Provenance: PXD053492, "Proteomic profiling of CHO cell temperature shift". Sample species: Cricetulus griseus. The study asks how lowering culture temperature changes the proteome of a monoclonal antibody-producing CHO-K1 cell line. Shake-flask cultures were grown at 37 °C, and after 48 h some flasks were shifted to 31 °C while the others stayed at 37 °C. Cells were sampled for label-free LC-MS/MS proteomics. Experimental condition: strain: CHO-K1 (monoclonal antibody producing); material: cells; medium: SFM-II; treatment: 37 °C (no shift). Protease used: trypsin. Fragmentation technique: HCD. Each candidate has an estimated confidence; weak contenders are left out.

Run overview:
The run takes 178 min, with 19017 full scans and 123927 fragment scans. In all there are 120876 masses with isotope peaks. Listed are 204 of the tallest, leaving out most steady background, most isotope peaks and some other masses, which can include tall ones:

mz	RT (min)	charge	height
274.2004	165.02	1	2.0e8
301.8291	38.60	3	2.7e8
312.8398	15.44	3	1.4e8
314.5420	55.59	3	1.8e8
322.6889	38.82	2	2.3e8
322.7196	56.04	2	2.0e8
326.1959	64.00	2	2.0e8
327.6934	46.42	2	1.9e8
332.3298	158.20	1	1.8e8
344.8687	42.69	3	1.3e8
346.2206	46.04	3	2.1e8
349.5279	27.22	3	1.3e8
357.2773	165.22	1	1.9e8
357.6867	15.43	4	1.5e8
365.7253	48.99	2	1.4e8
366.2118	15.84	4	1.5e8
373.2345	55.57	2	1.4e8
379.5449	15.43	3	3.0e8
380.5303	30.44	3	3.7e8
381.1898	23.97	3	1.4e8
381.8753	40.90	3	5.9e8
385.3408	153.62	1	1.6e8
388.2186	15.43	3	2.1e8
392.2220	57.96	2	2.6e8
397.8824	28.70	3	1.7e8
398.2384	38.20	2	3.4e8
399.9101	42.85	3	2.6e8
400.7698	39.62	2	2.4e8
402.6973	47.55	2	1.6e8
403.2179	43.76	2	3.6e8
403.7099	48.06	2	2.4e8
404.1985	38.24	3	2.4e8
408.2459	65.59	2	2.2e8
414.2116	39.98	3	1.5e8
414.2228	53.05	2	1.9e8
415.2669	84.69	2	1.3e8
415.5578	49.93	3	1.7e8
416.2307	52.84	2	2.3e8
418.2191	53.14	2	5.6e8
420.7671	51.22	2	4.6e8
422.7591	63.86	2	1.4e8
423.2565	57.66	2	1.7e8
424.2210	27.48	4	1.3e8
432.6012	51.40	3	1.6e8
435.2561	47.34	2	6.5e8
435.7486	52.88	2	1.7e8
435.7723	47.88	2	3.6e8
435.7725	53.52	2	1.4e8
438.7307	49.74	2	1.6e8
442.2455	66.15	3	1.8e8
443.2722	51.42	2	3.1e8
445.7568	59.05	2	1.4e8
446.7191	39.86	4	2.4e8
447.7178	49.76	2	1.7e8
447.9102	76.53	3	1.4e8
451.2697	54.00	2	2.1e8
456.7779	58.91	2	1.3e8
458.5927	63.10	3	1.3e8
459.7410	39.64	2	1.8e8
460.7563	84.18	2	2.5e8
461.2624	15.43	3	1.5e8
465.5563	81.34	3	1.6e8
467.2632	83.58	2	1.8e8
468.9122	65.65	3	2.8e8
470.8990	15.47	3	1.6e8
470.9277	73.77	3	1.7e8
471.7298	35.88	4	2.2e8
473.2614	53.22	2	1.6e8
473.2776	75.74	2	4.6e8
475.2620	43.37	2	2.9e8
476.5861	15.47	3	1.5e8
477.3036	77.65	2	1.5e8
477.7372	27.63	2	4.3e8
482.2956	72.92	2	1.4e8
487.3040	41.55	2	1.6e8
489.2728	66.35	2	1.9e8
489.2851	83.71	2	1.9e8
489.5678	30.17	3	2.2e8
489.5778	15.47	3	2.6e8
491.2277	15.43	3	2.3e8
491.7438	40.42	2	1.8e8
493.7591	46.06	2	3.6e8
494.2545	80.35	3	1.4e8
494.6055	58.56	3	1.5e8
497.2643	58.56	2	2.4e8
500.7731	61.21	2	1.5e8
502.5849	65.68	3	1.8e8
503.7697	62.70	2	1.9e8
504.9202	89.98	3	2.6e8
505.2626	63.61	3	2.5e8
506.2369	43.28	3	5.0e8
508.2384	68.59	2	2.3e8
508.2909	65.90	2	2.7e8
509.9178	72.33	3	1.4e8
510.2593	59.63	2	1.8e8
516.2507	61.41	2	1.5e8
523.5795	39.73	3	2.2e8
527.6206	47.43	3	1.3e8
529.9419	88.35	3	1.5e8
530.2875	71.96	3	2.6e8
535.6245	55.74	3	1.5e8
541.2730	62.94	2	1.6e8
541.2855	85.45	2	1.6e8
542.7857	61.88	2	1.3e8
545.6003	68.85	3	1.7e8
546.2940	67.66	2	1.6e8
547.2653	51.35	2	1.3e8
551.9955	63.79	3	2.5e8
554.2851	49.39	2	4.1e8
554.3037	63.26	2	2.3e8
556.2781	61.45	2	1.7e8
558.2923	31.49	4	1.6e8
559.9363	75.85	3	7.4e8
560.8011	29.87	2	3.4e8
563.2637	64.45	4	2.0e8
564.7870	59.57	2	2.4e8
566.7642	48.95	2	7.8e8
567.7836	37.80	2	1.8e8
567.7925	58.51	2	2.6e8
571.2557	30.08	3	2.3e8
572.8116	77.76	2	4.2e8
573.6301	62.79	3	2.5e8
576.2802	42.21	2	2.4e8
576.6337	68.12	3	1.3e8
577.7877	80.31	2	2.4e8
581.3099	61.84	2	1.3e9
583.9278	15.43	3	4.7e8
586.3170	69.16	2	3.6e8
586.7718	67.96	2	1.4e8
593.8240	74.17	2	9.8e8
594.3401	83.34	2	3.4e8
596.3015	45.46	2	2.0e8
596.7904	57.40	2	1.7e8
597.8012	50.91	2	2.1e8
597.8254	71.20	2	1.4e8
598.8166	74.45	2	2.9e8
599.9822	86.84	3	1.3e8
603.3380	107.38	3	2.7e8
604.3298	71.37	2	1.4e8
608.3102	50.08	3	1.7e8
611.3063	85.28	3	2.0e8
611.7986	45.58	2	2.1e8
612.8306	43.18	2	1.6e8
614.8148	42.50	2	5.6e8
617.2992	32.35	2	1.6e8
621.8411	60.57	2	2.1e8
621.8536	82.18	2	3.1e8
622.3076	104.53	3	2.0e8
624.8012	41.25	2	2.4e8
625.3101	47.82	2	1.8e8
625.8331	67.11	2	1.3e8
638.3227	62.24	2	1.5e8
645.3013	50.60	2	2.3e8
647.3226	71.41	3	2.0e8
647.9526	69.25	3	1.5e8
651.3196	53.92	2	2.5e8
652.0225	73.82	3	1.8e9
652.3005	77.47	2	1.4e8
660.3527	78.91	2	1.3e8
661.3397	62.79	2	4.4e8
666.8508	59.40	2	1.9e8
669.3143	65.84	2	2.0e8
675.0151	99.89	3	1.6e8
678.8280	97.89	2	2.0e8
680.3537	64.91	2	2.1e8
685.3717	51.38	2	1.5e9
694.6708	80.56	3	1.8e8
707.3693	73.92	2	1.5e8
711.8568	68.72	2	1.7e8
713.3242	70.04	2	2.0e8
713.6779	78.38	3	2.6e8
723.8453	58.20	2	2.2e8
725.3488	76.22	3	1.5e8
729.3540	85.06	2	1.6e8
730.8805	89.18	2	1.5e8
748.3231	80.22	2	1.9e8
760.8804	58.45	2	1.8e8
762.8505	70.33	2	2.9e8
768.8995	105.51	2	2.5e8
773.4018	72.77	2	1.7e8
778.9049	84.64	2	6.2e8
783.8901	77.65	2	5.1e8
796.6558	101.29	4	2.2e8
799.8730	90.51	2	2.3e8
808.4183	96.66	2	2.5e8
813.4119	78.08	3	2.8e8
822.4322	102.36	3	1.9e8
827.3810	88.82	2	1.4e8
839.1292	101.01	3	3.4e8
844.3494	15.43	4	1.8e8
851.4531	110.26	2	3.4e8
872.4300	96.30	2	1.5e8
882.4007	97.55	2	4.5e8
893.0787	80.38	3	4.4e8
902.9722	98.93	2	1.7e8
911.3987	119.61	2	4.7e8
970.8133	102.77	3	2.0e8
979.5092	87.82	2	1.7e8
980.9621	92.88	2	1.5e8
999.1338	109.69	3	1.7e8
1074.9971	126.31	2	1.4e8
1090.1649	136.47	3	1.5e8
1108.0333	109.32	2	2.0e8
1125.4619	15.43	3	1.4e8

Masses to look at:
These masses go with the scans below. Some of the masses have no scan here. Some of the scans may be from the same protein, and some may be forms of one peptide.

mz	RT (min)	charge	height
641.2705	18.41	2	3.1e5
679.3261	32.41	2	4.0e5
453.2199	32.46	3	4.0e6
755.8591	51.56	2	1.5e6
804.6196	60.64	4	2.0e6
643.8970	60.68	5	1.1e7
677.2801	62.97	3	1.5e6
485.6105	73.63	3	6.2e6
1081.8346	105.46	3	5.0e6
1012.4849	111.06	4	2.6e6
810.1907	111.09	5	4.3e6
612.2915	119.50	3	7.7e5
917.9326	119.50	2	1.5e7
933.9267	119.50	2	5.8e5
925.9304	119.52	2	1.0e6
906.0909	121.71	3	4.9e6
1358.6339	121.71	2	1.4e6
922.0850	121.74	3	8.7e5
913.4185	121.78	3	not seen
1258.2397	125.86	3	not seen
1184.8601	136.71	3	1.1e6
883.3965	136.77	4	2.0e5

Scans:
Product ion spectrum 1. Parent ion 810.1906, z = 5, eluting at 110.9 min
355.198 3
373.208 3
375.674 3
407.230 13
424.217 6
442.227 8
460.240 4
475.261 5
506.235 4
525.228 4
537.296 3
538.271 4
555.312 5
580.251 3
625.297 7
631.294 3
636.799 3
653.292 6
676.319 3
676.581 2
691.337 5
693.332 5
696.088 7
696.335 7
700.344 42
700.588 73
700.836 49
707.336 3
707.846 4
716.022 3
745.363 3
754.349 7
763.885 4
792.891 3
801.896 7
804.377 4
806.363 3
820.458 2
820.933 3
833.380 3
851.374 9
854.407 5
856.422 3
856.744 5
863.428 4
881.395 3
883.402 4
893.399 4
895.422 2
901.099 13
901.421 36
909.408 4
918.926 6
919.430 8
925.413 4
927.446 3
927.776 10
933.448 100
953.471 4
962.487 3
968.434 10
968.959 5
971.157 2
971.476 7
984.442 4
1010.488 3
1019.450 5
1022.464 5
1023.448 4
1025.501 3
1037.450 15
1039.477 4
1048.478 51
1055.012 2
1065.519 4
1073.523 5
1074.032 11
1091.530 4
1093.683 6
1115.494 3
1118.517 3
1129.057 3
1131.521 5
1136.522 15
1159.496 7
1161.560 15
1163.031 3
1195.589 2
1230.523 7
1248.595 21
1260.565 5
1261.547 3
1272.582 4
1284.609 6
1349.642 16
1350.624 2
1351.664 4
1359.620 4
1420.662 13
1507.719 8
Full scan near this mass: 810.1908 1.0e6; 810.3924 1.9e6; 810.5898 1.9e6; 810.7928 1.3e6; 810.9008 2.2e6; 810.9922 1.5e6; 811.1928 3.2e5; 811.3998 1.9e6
Peptide call: LDSSEVGYWVLPPSQDQPLVEANHLLHESDTDKDGR 90%
From: Reticulocalbin-3 (A0A8C2LGE9)
Marked peaks: 475.261 = y4+, 525.228 = int PPSQD, 580.251 = y10++, 631.294 = b6+, 636.799 = y11++, 653.292 = int PPSQDQ, 691.337 = y6+, 693.332 = y12++, 716.022 = y19+++, 806.363 = y7+, 851.374 = b8+, 854.407 = y15++, 893.399 = y8+, 901.099 = y24+++, 918.926 = y16++, 919.430 = y16++ iso1, 933.448 = y25+++, 1019.450 = b9-H2O+, 1037.450 = b9+, 1073.523 = y19++, 1074.032 = y19++ iso1, 1118.517 = b10-H2O+, 1129.057 = y20-NH3++, 1136.522 = b10+, 1159.496 = y10+, 1272.582 = y11+
Likely co-fragmented peptide: ISATSIFFESMPYK, charge 2, m/z 810.90; its peaks: 373.208 = b4+, 407.230 = y3+, 460.240 = b5+, 538.271 = y4+, 625.297 = y5+, 1048.478 = y8+, 1161.560 = y9+, 1248.595 = y10+, 1349.642 = y11+, 1507.719 = y13+

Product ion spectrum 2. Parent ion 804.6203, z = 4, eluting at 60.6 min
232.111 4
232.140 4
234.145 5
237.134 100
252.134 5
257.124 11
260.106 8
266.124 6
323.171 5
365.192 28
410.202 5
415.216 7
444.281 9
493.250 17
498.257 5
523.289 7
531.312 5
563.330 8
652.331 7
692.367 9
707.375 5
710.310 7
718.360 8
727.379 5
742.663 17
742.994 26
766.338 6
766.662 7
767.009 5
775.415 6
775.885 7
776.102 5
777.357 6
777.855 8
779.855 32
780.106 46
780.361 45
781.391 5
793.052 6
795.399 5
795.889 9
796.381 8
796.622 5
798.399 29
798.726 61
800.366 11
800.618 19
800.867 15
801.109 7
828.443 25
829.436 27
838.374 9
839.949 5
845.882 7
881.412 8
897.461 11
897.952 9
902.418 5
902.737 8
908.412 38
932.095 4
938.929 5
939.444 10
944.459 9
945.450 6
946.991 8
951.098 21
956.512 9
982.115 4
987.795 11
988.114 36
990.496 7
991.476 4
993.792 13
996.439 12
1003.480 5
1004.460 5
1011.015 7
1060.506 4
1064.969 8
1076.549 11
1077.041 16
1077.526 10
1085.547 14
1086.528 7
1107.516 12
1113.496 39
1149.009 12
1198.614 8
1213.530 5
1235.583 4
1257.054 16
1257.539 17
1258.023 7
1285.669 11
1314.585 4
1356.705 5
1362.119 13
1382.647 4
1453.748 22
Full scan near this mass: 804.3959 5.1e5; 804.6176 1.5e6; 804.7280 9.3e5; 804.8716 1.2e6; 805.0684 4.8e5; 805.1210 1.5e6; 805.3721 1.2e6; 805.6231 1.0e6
Peptide call: VHQGAPLSEAPHDDAHGNFQYDHEAFLGR 99%
From: Reticulocalbin-3 (A0A8C2LGE9)
Marked peaks: 232.140 = y2+, 237.134 = b2+, 257.124 = int QGA, 266.124 = int AHG, 365.192 = b3+, 415.216 = y7++, 493.250 = b5+, 498.257 = int PLSEA, 563.330 = y5+, 692.367 = y6+, 710.310 = y18+++, 742.663 = y19+++, 742.994 = y19+++ iso1, 766.338 = y20+++, 777.357 = y13++, 777.855 = y13++ iso1, 779.855 = y28++++, 780.106 = y28++++ iso1, 780.361 = y28++++ iso2, 800.366 = parent-NH3++++, 800.618 = parent-NH3++++ iso1, 800.867 = parent-NH3++++ iso2, 829.436 = y7+, 838.374 = y22+++, 845.882 = y14++, 881.412 = y15++, 908.412 = y24+++, 932.095 = y25+++, 938.929 = y16++, 944.459 = y8+, 951.098 = y26+++, 990.496 = b10+, 993.792 = y27+++, 996.439 = y17++, 1064.969 = y18++, 1107.516 = y9+, 1113.496 = y19++, 1149.009 = y20++, 1213.530 = y21++, 1235.583 = y10+, 1257.054 = y22++, 1362.119 = y24++, 1382.647 = y11+

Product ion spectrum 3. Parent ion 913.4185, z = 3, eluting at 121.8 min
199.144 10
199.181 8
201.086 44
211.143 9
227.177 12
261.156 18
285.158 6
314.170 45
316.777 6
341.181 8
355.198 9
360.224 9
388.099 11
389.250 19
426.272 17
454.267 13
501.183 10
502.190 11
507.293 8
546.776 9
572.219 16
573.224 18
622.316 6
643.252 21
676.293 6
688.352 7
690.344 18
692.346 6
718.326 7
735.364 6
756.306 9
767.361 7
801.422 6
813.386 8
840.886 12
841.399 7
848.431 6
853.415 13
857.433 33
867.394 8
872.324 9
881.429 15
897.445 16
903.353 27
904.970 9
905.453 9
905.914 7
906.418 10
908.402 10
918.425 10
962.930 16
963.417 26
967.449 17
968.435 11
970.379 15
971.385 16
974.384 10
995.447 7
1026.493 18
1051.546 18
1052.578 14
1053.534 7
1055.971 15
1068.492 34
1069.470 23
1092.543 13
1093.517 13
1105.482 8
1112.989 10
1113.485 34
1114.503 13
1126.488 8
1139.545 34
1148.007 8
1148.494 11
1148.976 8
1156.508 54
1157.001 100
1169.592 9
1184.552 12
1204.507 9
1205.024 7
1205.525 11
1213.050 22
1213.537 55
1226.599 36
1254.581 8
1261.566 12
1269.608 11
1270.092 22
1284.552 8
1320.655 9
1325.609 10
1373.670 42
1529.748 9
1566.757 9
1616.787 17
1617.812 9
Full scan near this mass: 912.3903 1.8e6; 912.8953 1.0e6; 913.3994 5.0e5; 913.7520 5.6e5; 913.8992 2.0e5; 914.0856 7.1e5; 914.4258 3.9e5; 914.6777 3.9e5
Peptide call: unidentified

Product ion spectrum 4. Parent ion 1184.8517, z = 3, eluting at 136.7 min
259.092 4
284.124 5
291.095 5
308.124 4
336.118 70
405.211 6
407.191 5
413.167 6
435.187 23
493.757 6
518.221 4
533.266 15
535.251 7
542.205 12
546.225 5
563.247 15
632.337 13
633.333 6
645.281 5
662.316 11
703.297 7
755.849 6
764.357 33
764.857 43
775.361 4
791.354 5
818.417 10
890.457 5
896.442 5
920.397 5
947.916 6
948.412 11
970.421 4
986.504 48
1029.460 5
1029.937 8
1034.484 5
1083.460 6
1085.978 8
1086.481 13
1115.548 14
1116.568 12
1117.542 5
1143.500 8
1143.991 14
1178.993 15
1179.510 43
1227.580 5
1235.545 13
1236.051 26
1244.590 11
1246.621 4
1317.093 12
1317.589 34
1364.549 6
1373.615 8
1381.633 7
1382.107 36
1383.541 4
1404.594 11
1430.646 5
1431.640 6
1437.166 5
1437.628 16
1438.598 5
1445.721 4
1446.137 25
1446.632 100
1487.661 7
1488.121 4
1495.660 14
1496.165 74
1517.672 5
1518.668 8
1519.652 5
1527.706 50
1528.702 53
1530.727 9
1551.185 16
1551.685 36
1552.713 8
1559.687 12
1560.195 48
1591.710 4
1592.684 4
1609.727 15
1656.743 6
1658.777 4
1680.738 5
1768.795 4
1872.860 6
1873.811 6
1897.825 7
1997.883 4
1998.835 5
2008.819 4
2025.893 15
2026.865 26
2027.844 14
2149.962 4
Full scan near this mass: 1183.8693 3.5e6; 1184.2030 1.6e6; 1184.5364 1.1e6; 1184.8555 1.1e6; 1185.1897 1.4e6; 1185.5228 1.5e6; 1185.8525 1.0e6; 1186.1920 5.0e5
Peptide call: DGYVQVEEYIADLYSEEPGEEEPAWVQTER with a sodium ion in place of a proton (+21.982 Da); the site is not settled 90%
From: Reticulocalbin-3 (A0A8C2LGE9)
Marked peaks: 259.092 = int EE, 284.124 = int EPG, 308.124 = a3+, 336.118 = b3+, 405.211 = y3+, 407.191 = a4+, 413.167 = int EEPG, 435.187 = b4+, 493.757 = y8++, 533.266 = y4+, 535.251 = a5+, 542.205 = int PGEEE, 546.225 = b5-NH3+, 563.247 = b5+, 632.337 = y5+, 645.281 = b6-NH3+, 662.316 = b6+, 755.849 = y13-NH3++, 764.357 = y13++, 764.857 = y13++ iso1, 791.354 = b7+, 818.417 = y6+, 920.397 = b8+, 986.504 = y8+, 1083.460 = b9+, 1115.548 = y9+, 1143.500 = y19++, 1179.510 = b10-NH3+, 1227.580 = y10-NH3+, 1235.545 = y21++, 1236.051 = y21++ iso1, 1244.590 = y10+, 1317.093 = y22++, 1317.589 = y22++ iso1, 1373.615 = y11+, 1404.594 = b12+, 1430.646 = y12+, 1431.640 = y12+ iso1, 1437.628 = y24-NH3++, 1446.137 = y24++, 1495.660 = y25++, 1517.672 = b13+, 1518.668 = b13+ iso1, 1527.706 = y13+, 1528.702 = y13+ iso1, 1551.185 = y26-NH3++, 1551.685 = y26-NH3++ iso1, 1559.687 = y26++, 1656.743 = y14+, 1680.738 = b14+, 2008.819 = b17-NH3+

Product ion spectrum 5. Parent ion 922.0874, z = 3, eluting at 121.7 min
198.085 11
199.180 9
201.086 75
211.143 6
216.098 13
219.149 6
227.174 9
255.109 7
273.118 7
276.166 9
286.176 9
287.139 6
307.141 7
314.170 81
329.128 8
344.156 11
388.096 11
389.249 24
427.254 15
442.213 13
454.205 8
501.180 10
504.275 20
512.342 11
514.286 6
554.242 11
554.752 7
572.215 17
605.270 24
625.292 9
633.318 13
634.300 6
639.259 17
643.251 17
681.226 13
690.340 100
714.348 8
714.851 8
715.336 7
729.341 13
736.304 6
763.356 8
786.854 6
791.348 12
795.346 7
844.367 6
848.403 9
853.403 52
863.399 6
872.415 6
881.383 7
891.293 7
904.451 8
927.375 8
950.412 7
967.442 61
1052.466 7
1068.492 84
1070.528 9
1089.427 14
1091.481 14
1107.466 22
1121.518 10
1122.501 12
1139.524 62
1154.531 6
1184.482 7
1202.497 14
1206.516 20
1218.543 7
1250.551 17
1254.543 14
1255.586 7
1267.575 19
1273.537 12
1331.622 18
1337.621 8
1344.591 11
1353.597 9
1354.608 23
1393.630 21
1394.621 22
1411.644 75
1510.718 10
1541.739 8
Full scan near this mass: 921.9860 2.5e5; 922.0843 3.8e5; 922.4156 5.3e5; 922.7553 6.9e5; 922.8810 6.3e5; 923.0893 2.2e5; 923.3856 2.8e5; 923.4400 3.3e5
Peptide call: AEILSNW[Dioxidation]NM[Oxidation]FVGSQATNYGEDLTR 85%; else anything else 15%
From: Reticulocalbin-3 (A0A8C2LGE9)
Marked peaks: 198.085 = int SQ-H2O, 199.180 = int IL-CO, 201.086 = b2+, 216.098 = int SQ, 227.174 = int IL, 255.109 = int GSQ-H2O, 273.118 = int GSQ, 276.166 = y2+, 286.176 = a3+, 314.170 = b3+, 344.156 = int GSQA, 389.249 = y3+, 427.254 = b4+, 504.275 = y4+, 514.286 = b5+, 625.292 = y11-H2O++, 633.318 = y5+, 634.300 = y11++, 690.340 = y6+, 853.403 = y7+, 950.412 = y8-NH3+, 967.442 = y8+, 1068.492 = y9+, 1107.466 = b9+, 1121.518 = y10-H2O+, 1122.501 = y10-NH3+, 1139.524 = y10+, 1250.551 = y11-NH3+, 1254.543 = b10+, 1267.575 = y11+, 1353.597 = b11+, 1354.608 = y12+, 1394.621 = y13-NH3+, 1411.644 = y13+, 1510.718 = y14+

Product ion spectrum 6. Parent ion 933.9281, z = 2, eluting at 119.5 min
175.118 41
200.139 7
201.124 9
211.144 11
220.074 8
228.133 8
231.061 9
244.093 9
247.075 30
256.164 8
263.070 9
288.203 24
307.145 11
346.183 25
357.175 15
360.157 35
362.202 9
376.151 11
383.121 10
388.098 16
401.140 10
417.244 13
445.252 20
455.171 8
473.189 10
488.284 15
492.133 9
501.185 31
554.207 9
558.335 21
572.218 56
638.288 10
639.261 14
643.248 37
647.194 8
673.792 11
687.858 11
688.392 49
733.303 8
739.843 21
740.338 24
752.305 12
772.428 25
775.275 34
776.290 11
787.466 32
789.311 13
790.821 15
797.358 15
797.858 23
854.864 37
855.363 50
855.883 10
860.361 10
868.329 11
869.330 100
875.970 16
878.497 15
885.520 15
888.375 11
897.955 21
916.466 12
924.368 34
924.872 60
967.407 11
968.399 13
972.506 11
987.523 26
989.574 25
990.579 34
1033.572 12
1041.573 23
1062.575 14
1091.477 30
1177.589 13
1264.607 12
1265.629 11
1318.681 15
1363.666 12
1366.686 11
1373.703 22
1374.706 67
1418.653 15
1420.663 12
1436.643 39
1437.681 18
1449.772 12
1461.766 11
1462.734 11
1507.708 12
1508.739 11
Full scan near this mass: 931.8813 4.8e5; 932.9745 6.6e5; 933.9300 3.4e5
Peptide call: MDLAGDSDGW[Dioxidation]VSLAELR 90%
From: Reticulocalbin-3 (A0A8C2LGE9)
Marked peaks: 175.118 = y1+, 244.093 = int AGD, 247.075 = b2+, 288.203 = y2+, 357.175 = int DLAG, 360.157 = b3+, 417.244 = y3+, 488.284 = y4+, 688.392 = y6+, 787.466 = y7+, 987.523 = y8-H2O+, 1062.575 = y9+, 1177.589 = y10+, 1264.607 = y11+, 1418.653 = y13-H2O+, 1436.643 = y13+, 1507.708 = y14+

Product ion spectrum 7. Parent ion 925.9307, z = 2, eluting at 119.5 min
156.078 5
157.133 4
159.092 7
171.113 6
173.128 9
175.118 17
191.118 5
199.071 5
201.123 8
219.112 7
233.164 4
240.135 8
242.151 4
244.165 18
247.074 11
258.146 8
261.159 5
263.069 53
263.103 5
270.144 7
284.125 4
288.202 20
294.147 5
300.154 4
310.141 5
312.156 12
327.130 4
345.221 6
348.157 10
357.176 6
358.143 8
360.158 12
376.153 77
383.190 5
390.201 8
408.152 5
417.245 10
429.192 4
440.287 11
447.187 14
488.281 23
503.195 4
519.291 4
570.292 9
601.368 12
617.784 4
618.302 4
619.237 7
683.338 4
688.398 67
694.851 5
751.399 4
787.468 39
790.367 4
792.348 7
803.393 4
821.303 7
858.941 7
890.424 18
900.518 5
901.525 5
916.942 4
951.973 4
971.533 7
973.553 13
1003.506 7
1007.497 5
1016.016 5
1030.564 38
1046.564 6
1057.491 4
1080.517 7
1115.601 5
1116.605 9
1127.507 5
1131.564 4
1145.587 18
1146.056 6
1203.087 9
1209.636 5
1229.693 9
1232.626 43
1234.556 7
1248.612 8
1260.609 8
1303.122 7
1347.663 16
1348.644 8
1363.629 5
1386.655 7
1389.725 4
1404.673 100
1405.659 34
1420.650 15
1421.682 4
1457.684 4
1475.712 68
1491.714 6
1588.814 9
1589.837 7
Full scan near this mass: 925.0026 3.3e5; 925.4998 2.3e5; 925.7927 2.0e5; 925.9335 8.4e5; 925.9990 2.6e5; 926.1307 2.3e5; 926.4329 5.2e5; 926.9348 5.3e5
Compared with scan 6, this peptide measures about 15.99 Da lighter. Shared peaks include that scan's y1+, y2+, y3+, y4+, y6+ and y7+.
Peptide call: M[Oxidation]DLAGDSDGWVSLAELR 99%
From: Reticulocalbin-3 (A0A8C2LGE9)
Marked peaks: 159.092 = imm. W, 173.128 = int SL-CO, 175.118 = y1+, 199.071 = b2-CH4SO+, 201.123 = int SL, 242.151 = int LAG, 263.069 = b2+, 288.202 = y2+, 300.154 = int DLA, 312.156 = b3-CH4SO+, 348.157 = a3+, 357.176 = int DLAG, 358.143 = b3-H2O+, 376.153 = b3+, 383.190 = b4-CH4SO+, 417.245 = y3+, 447.187 = b4+, 488.281 = y4+, 601.368 = y5+, 619.237 = b6+, 688.398 = y6+, 787.468 = y7+, 821.303 = b8+, 973.553 = y8+, 1030.564 = y9+, 1145.587 = y10+, 1232.626 = y11+, 1347.663 = y12+, 1386.655 = y13-H2O+, 1404.673 = y13+, 1457.684 = y14-H2O+, 1475.712 = y14+
Likely co-fragmented peptide: GISLNMEQWSQLKEQISDIDDAVR, charge 3, m/z 925.79; its peaks: 171.113 = b2+, 258.146 = b3+, 345.221 = y3+, 803.393 = y7+, 890.424 = y8+, 1003.506 = y9+, 1131.564 = y10+, 1260.609 = y11+

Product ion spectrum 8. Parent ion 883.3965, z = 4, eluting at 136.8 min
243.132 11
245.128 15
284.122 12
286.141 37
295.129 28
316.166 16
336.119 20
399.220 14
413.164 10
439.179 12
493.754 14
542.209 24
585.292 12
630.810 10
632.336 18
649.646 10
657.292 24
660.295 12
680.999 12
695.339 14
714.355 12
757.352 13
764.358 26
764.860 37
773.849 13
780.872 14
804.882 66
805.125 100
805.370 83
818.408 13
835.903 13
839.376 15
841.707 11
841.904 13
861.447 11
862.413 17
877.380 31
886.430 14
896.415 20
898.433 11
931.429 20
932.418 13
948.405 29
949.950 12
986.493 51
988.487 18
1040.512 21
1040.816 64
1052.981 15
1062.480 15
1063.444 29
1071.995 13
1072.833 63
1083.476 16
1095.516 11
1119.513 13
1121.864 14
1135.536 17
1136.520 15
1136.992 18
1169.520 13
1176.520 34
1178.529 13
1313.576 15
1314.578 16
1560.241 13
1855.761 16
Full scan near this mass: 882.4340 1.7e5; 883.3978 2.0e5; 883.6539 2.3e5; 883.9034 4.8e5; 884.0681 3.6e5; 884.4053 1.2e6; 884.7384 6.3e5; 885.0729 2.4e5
Compared with scan 4, this peptide measures about 21.98 Da lighter. Shared peaks include scan 4's b3+, b9+, y5+, y6+, y8+, y8++ and y13++.
Peptide call: DGYVQVEEYIADLYSEEPGEEEPAWVQTER 60%; else anything else 40%
From: Reticulocalbin-3 (A0A8C2LGE9), if the peptide is right
Marked peaks: 336.119 = b3+, 493.754 = y8++, 632.336 = y5+, 764.358 = y13++, 764.860 = y13++ iso1, 818.408 = y6+, 986.493 = y8+, 1083.476 = b9+, 1178.529 = b10-H2O+, 1855.761 = y16-NH3+

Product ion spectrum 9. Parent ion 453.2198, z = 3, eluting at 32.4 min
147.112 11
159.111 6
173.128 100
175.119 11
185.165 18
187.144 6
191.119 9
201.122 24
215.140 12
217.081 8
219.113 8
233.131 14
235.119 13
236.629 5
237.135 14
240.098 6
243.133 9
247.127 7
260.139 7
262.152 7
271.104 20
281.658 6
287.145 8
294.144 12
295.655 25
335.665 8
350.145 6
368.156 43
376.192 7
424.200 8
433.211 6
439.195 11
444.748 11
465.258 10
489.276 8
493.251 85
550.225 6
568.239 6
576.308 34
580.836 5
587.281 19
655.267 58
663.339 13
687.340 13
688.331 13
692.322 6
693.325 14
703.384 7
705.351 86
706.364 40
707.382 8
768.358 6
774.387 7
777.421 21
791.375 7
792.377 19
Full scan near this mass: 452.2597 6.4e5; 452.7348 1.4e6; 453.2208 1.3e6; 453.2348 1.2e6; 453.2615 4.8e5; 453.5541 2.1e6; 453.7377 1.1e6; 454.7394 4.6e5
Against scan 2, this peptide measures about 1857.81 Da lighter. Recurring here: scan 2's b2+ and b5+. Moved by the same mass, divided by the ion's charge: that scan's y24++ to 433.211 (y8++ here).
Peptide call: VHQGAPLSEAPHD 99%
From: Reticulocalbin-3 (A0A8C2LGE9)
Marked peaks: 237.135 = b2+, 247.127 = b5++, 271.104 = y2+, 287.145 = b6-NH3++, 295.655 = b6++, 350.145 = y3-H2O+, 368.156 = y3+, 424.200 = y8-H2O++, 433.211 = y8++, 439.195 = y4+, 465.258 = a5+, 493.251 = b5+, 550.225 = y5-H2O+, 568.239 = y5+, 655.267 = y6+, 703.384 = b7+, 768.358 = y7+

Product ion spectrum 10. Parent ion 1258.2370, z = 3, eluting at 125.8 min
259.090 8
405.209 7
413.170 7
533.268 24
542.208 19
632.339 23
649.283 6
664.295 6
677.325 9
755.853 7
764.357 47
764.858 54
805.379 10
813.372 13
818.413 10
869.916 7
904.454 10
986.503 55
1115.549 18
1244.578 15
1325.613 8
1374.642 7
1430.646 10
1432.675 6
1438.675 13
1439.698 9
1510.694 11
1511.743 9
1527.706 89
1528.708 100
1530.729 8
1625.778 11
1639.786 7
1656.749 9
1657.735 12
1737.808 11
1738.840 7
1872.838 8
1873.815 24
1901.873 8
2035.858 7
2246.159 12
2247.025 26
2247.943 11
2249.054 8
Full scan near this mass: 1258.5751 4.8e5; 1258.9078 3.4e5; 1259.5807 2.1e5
Compared with scan 4, the neutral mass is about 220.16 Da heavier. Shared peaks include scan 4's y6+, y8+, y9+, y10+, y12+, y13+, y13++ and y14+. Moved by the same mass: scan 4's b13+ to 1737.808 (b15+ here).
Peptide call: NKDGYVQVEEYIADLYSEEPGEEEPAWVQTER 99%
From: Reticulocalbin-3 (A0A8C2LGE9)
Marked peaks: 259.090 = int EE, 405.209 = y3+, 533.268 = y4+, 542.208 = int PGEEE, 632.339 = y5+, 677.325 = b6+, 755.853 = y13-NH3++, 764.357 = y13++, 764.858 = y13++ iso1, 805.379 = b7+, 818.413 = y6+, 904.454 = b8+, 986.503 = y8+, 1115.549 = y9+, 1244.578 = y10+, 1325.613 = b11+, 1430.646 = y12+, 1438.675 = b12+, 1510.694 = y13-NH3+, 1527.706 = y13+, 1528.708 = y13+ iso1, 1656.749 = y14+, 1737.808 = b15+, 1872.838 = y16+, 2035.858 = y17+

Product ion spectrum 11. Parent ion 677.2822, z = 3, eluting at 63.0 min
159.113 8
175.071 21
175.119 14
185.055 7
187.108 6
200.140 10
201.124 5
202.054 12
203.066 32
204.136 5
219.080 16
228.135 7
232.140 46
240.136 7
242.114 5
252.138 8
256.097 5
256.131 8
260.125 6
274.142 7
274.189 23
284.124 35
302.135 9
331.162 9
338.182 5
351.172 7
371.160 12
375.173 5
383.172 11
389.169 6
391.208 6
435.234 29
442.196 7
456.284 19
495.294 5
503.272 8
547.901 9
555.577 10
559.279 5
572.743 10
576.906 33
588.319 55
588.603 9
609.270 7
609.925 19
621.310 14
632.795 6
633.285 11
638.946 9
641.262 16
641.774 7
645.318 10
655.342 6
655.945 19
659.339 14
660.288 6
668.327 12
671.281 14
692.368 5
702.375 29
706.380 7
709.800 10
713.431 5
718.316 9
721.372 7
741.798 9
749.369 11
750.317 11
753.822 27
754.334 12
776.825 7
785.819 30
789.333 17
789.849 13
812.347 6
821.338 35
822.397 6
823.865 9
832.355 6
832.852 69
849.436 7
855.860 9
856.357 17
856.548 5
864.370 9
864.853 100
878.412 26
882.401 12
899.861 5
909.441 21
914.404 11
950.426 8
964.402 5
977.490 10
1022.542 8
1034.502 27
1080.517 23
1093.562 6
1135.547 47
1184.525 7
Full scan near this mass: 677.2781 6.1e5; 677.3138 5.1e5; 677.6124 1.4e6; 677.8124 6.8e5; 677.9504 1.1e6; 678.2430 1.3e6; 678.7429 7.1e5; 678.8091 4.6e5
Peptide call: DSVSAAW[Dioxidation]HTYDM[Oxidation]DRDGR 85%; else anything else 15%
From: Reticulocalbin-3 (A0A8C2LGE9)
Marked peaks: 175.071 = a2+, 175.119 = y1+, 185.055 = b2-H2O+, 203.066 = b2+, 232.140 = y2+, 252.138 = y4++, 274.142 = a3+, 284.124 = b3-H2O+, 302.135 = b3+, 351.172 = y6-CH4SO++, 371.160 = b4-H2O+, 383.172 = y6++, 389.169 = b4+, 442.196 = b5-H2O+, 503.272 = y4+, 572.743 = y9++, 576.906 = y14+++, 609.270 = y10-CH4SO++, 609.925 = y15+++, 641.262 = y10++, 671.281 = parent-H2O+++, 741.798 = y11-NH3++, 750.317 = y11++, 753.822 = y12-CH4SO++, 776.825 = y12-H2O++, 785.819 = y12++, 812.347 = y13-H2O++, 821.338 = y13++, 832.852 = y14-CH4SO++, 855.860 = y14-H2O++, 856.357 = y14-NH3++, 864.853 = y14++, 899.861 = b15++, 914.404 = y15++

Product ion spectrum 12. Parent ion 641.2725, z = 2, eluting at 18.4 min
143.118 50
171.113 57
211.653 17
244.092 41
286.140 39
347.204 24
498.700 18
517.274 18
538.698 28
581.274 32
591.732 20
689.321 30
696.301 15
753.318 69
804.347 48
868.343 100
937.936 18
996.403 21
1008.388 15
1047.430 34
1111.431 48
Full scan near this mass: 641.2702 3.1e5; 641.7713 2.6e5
Peptide call: VADQDGDSM[Oxidation]ATR 99%
From: Reticulocalbin-3 (A0A8C2LGE9)
Marked peaks: 143.118 = a2+, 171.113 = b2+, 244.092 = int DQ, 286.140 = b3+, 347.204 = y3+, 498.700 = y9++, 517.274 = y5-CH4SO+, 581.274 = y5+, 591.732 = y11++, 689.321 = y7-CH4SO+, 696.301 = y6+, 753.318 = y7+, 804.347 = y8-CH4SO+, 868.343 = y8+, 996.403 = y9+, 1047.430 = y10-CH4SO+, 1111.431 = y10+

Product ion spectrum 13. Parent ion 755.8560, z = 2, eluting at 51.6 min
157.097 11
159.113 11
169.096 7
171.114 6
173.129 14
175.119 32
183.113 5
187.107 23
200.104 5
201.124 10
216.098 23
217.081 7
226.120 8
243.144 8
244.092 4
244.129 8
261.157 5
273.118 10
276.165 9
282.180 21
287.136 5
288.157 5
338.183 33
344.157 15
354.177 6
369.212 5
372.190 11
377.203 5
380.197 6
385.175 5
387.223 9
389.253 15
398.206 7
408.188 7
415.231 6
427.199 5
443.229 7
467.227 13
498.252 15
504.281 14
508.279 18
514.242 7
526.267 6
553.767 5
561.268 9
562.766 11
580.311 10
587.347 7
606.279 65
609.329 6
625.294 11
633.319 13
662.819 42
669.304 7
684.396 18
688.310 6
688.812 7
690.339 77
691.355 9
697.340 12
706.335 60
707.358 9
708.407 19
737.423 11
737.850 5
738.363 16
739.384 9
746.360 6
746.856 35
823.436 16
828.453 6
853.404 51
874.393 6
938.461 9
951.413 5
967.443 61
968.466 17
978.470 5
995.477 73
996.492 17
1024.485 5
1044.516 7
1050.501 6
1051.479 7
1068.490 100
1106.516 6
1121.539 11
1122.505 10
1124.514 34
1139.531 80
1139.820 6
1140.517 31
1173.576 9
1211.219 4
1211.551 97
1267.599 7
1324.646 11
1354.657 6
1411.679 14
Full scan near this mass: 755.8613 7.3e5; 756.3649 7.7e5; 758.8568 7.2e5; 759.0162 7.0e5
Against scan 5, this peptide measures about 1253.54 Da lighter. Recurring here: scan 5's y4+, y5+, y6+, y7+, y8+, y9+, y10+ and y11+.
Peptide call: VGSQATNYGEDLTR 99%
From: Reticulocalbin-3 (A0A8C2LGE9)
Marked peaks: 157.097 = b2+, 175.119 = y1+, 200.104 = int QA, 216.098 = int SQ, 226.120 = b3-H2O+, 244.129 = b3+, 273.118 = int GSQ, 276.165 = y2+, 287.136 = int SQA, 344.157 = int GSQA, 354.177 = b4-H2O+, 372.190 = b4+, 389.253 = y3+, 415.231 = a5+, 427.199 = y7++, 443.229 = b5+, 504.281 = y4+, 526.267 = b6-H2O+, 561.268 = y10-H2O++, 625.294 = y11-H2O++, 633.319 = y5+, 669.304 = y12-NH3++, 690.339 = y6+, 706.335 = y13++, 746.856 = parent-H2O++, 853.404 = y7+, 967.443 = y8+, 1050.501 = y9-H2O+, 1051.479 = y9-NH3+, 1068.490 = y9+, 1121.539 = y10-H2O+, 1122.505 = y10-NH3+, 1139.531 = y10+, 1267.599 = y11+

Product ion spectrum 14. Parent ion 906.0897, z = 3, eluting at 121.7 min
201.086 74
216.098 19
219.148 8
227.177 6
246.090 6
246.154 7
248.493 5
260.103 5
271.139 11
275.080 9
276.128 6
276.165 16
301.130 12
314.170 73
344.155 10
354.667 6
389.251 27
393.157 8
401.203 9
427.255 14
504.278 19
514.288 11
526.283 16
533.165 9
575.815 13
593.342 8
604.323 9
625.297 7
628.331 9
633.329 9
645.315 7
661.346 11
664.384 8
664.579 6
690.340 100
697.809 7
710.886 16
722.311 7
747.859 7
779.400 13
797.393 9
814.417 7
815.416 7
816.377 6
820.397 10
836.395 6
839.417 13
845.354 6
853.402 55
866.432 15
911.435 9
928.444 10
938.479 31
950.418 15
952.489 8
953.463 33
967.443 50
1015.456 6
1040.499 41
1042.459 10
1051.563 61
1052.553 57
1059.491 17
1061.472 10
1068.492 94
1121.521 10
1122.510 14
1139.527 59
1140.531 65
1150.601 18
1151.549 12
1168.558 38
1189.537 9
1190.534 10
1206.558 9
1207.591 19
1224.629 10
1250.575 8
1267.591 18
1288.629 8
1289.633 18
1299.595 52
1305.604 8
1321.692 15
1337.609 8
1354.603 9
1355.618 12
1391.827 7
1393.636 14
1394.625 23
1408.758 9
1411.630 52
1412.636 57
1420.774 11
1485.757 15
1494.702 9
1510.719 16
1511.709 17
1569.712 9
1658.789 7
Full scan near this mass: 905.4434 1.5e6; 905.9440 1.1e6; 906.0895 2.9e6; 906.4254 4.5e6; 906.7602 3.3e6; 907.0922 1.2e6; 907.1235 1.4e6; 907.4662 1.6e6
Compared with scan 13, the neutral mass is about 1205.55 Da heavier. The peaks in common include that scan's y4+, y5+, y6+, y7+, y8+, y9+, y10+ and y11+.
Peptide call: AEILSNWNMFVGSQATNYGEDLTR 99%
From: Reticulocalbin-3 (A0A8C2LGE9)
Marked peaks: 201.086 = b2+, 216.098 = int SQ, 227.177 = int IL, 246.090 = int NM, 276.165 = y2+, 301.130 = int NW, 314.170 = b3+, 344.155 = int GSQA, 389.251 = y3+, 393.157 = int NMF, 427.255 = b4+, 504.278 = y4+, 514.288 = b5+, 625.297 = y11-H2O++, 628.331 = b6+, 633.329 = y5+, 690.340 = y6+, 697.809 = y13-NH3++, 797.393 = b7-NH3+, 814.417 = b7+, 820.397 = y15-H2O++, 853.402 = y7+, 911.435 = b8-NH3+, 928.444 = b8+, 950.418 = y8-NH3+, 967.443 = y8+, 1042.459 = b9-NH3+, 1059.491 = b9+, 1068.492 = y9+, 1121.521 = y10-H2O+, 1122.510 = y10-NH3+, 1139.527 = y10+, 1140.531 = y10+ iso1, 1189.537 = b10-NH3+, 1190.534 = b10-NH3+ iso1, 1206.558 = b10+, 1250.575 = y11-NH3+, 1267.591 = y11+, 1305.604 = b11+, 1337.609 = y12-NH3+, 1354.603 = y12+, 1355.618 = y12+ iso1, 1393.636 = y13-H2O+, 1394.625 = y13-NH3+, 1411.630 = y13+, 1412.636 = y13+ iso1, 1510.719 = y14+

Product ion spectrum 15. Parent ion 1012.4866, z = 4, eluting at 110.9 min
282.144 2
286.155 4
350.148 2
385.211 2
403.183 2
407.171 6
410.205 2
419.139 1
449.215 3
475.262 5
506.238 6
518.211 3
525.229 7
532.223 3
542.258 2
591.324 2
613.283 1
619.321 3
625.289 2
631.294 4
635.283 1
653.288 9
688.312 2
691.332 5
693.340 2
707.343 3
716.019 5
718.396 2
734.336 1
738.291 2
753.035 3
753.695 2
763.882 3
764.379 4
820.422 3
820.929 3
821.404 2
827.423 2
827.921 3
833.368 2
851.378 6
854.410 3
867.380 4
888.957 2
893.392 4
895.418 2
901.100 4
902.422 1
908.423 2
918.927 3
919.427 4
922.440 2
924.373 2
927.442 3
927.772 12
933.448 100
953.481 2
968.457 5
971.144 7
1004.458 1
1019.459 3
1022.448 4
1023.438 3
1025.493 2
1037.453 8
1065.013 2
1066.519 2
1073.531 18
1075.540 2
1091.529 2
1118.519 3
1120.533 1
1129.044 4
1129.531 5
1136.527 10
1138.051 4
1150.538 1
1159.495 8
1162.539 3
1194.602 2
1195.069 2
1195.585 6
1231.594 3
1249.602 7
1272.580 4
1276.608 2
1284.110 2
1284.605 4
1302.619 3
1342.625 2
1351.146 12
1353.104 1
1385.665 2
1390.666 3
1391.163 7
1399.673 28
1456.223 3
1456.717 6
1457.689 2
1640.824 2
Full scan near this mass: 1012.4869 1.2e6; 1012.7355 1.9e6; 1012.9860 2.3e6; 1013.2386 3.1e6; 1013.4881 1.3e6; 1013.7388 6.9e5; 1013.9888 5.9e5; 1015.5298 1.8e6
Same neutral mass as scan 1, at another charge and at about the same time. Shared peaks include that scan's y11+, y12++, y15++, y16++, y19++, y19+++, y24+++ and y25+++.
Peptide call: LDSSEVGYWVLPPSQDQPLVEANHLLHESDTDKDGR 99%
From: Reticulocalbin-3 (A0A8C2LGE9)
Marked peaks: 282.144 = int PPS, 286.155 = int WV, 350.148 = int YW, 403.183 = b4+, 407.171 = int GYW, 410.205 = int PPSQ, 419.139 = int DSSE, 449.215 = int YWV, 475.262 = y4+, 506.238 = int VGYW, 525.229 = int PPSQD, 532.223 = b5+, 613.283 = b6-H2O+, 631.294 = b6+, 653.288 = int PPSQDQ, 688.312 = b7+, 691.332 = y6+, 693.340 = y12++, 716.019 = y19+++, 833.368 = b8-H2O+, 851.378 = b8+, 854.410 = y15++, 893.392 = y8+, 901.100 = y24+++, 918.927 = y16++, 919.427 = y16++ iso1, 933.448 = y25+++, 968.457 = y17++, 971.144 = y26+++, 1019.459 = b9-H2O+, 1022.448 = y9+, 1037.453 = b9+, 1065.013 = y19-NH3++, 1073.531 = y19++, 1118.519 = b10-H2O+, 1120.533 = y29+++, 1129.044 = y20-NH3++, 1136.527 = b10+, 1159.495 = y10+, 1195.069 = y21++, 1231.594 = b11-H2O+, 1249.602 = b11+, 1272.580 = y11+, 1302.619 = y23++, 1342.625 = y24-NH3++, 1351.146 = y24++, 1385.665 = y12+, 1390.666 = y25-H2O++, 1391.163 = y25-NH3++, 1399.673 = y25++, 1456.223 = y26++, 1456.717 = y26++ iso1

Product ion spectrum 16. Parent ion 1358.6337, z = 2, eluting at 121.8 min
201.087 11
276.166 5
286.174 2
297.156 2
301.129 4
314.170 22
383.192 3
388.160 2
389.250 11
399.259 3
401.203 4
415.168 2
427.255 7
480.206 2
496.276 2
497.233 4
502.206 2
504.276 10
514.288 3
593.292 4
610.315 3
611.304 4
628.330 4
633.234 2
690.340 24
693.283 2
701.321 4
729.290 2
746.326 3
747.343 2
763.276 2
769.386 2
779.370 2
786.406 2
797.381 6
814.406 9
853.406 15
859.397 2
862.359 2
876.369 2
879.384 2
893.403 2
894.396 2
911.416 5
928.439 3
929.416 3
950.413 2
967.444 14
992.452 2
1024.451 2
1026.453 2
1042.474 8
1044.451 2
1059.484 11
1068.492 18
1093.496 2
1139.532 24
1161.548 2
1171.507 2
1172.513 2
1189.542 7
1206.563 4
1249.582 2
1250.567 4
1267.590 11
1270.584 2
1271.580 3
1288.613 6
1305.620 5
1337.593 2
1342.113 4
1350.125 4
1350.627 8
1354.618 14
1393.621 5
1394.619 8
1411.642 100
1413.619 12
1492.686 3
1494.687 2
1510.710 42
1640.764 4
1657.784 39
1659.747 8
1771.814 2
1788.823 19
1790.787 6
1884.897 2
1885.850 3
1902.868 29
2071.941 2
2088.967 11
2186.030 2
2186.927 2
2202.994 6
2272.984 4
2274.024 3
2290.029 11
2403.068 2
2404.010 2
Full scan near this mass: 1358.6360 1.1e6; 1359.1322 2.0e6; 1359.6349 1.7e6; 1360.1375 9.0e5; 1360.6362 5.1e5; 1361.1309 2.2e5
Same neutral mass as scan 14, at another charge and at about the same time. The peaks in common include scan 14's y7+, y8+, y9+, y10+, y11+, y12+, y13+ and y14+.
Peptide call: AEILSNWNMFVGSQATNYGEDLTR 99%
From: Reticulocalbin-3 (A0A8C2LGE9)
Marked peaks: 201.087 = b2+, 276.166 = y2+, 286.174 = a3+, 301.129 = int NW, 314.170 = b3+, 388.160 = int SNW, 389.250 = y3+, 399.259 = a4+, 415.168 = int NWN, 427.255 = b4+, 496.276 = b5-H2O+, 502.206 = int SNWN, 504.276 = y4+, 514.288 = b5+, 610.315 = b6-H2O+, 611.304 = b6-NH3+, 628.330 = b6+, 690.340 = y6+, 747.343 = y14-NH3++, 797.381 = b7-NH3+, 814.406 = b7+, 853.406 = y7+, 911.416 = b8-NH3+, 928.439 = b8+, 950.413 = y8-NH3+, 967.444 = y8+, 1042.474 = b9-NH3+, 1059.484 = b9+, 1068.492 = y9+, 1093.496 = y19-NH3++, 1139.532 = y10+, 1189.542 = b10-NH3+, 1206.563 = b10+, 1249.582 = y11-H2O+, 1250.567 = y11-NH3+, 1267.590 = y11+, 1288.613 = b11-NH3+, 1305.620 = b11+, 1337.593 = y12-NH3+, 1350.125 = parent-NH3++, 1350.627 = parent-NH3++ iso1, 1354.618 = y12+, 1393.621 = y13-H2O+, 1394.619 = y13-NH3+, 1411.642 = y13+, 1492.686 = y14-H2O+, 1510.710 = y14+, 1640.764 = y15-NH3+, 1657.784 = y15+, 1771.814 = y16-NH3+, 1788.823 = y16+, 1885.850 = y17-NH3+, 1902.868 = y17+, 2071.941 = y18-NH3+, 2088.967 = y18+, 2202.994 = y19+, 2272.984 = y20-NH3+, 2290.029 = y20+, 2403.068 = y21+

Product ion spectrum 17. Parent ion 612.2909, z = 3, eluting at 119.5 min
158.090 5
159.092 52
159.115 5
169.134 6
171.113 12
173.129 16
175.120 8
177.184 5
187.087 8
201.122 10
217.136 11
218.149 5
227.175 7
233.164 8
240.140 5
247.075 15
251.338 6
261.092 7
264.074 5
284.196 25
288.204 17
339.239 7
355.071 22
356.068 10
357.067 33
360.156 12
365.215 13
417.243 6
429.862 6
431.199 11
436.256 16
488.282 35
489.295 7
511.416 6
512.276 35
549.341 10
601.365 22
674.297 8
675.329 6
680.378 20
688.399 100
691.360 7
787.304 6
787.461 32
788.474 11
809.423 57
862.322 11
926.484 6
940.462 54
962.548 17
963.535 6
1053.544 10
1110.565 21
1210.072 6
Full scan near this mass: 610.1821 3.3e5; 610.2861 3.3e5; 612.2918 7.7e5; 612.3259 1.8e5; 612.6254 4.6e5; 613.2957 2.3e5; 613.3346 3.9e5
Relative to scan 7, the neutral mass is about 16.00 Da lighter. The peaks in common include scan 7's y1+, y2+, y3+, y4+, y5+, y6+ and y7+. Shifted by that mass: that scan's b2+ to 247.075, b3+ to 360.156, b4+ to 431.199.
Peptide call: MDLAGDSDGWVSLAELR 99%
From: Reticulocalbin-3 (A0A8C2LGE9)
Marked peaks: 158.090 = y1-NH3+, 159.092 = imm. W, 175.120 = y1+, 247.075 = b2+, 288.204 = y2+, 360.156 = b3+, 417.243 = y3+, 431.199 = b4+, 488.282 = y4+, 601.365 = y5+, 688.399 = y6+, 787.304 = b8-H2O+, 787.461 = y7+, 862.322 = b9+
Likely co-fragmented peptide: LGLMEMIAFAK, charge 2, m/z 612.33; its peaks: 171.113 = b2+, 218.149 = y2+, 284.196 = b3+, 365.215 = y3+, 436.256 = y4+, 549.341 = y5+, 680.378 = y6+, 809.423 = y7+, 940.462 = y8+, 1053.544 = y9+, 1110.565 = y10+

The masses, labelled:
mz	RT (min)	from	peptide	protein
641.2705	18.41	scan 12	VADQDGDSM[Oxidation]ATR	Reticulocalbin-3 (A0A8C2LGE9)
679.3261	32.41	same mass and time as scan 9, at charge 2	VHQGAPLSEAPHD	Reticulocalbin-3 (A0A8C2LGE9)
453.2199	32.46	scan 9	VHQGAPLSEAPHD	Reticulocalbin-3 (A0A8C2LGE9)
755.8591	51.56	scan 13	VGSQATNYGEDLTR	Reticulocalbin-3 (A0A8C2LGE9)
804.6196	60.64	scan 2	VHQGAPLSEAPHDDAHGNFQYDHEAFLGR	Reticulocalbin-3 (A0A8C2LGE9)
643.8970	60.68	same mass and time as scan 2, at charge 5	VHQGAPLSEAPHDDAHGNFQYDHEAFLGR	Reticulocalbin-3 (A0A8C2LGE9)
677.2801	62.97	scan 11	DSVSAAW[Dioxidation]HTYDM[Oxidation]DRDGR	Reticulocalbin-3 (A0A8C2LGE9)
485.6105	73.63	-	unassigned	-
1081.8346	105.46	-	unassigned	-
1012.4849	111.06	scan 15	LDSSEVGYWVLPPSQDQPLVEANHLLHESDTDKDGR	Reticulocalbin-3 (A0A8C2LGE9)
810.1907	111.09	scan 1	LDSSEVGYWVLPPSQDQPLVEANHLLHESDTDKDGR	Reticulocalbin-3 (A0A8C2LGE9)
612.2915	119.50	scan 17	MDLAGDSDGWVSLAELR	Reticulocalbin-3 (A0A8C2LGE9)
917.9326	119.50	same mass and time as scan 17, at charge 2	MDLAGDSDGWVSLAELR	Reticulocalbin-3 (A0A8C2LGE9)
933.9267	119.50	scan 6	MDLAGDSDGW[Dioxidation]VSLAELR	Reticulocalbin-3 (A0A8C2LGE9)
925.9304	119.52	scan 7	M[Oxidation]DLAGDSDGWVSLAELR	Reticulocalbin-3 (A0A8C2LGE9)
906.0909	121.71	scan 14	AEILSNWNMFVGSQATNYGEDLTR	Reticulocalbin-3 (A0A8C2LGE9)
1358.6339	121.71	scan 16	AEILSNWNMFVGSQATNYGEDLTR	Reticulocalbin-3 (A0A8C2LGE9)
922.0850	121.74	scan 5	AEILSNW[Dioxidation]NM[Oxidation]FVGSQATNYGEDLTR	Reticulocalbin-3 (A0A8C2LGE9)
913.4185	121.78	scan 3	unassigned	-
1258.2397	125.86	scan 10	NKDGYVQVEEYIADLYSEEPGEEEPAWVQTER	Reticulocalbin-3 (A0A8C2LGE9)
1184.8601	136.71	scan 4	DGYVQVEEYIADLYSEEPGEEEPAWVQTER and a sodium ion in place of a proton (+21.982 Da), position not fixed by the fragments	Reticulocalbin-3 (A0A8C2LGE9)
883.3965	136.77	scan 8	DGYVQVEEYIADLYSEEPGEEEPAWVQTER (uncertain)	Reticulocalbin-3 (A0A8C2LGE9), if the peptide is right

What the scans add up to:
- Scans 1, 2, 4, 5, 6, 7, 9, 10, 11, 12, 13, 14, 15, 16 and 17: 10 peptides of Reticulocalbin-3 (A0A8C2LGE9). These scans cover residues 34-62, 87-103, 116-132, 174-185, 215-246, 261-296 and 300-323 of its 328 residues. Scan 8 may belong here too.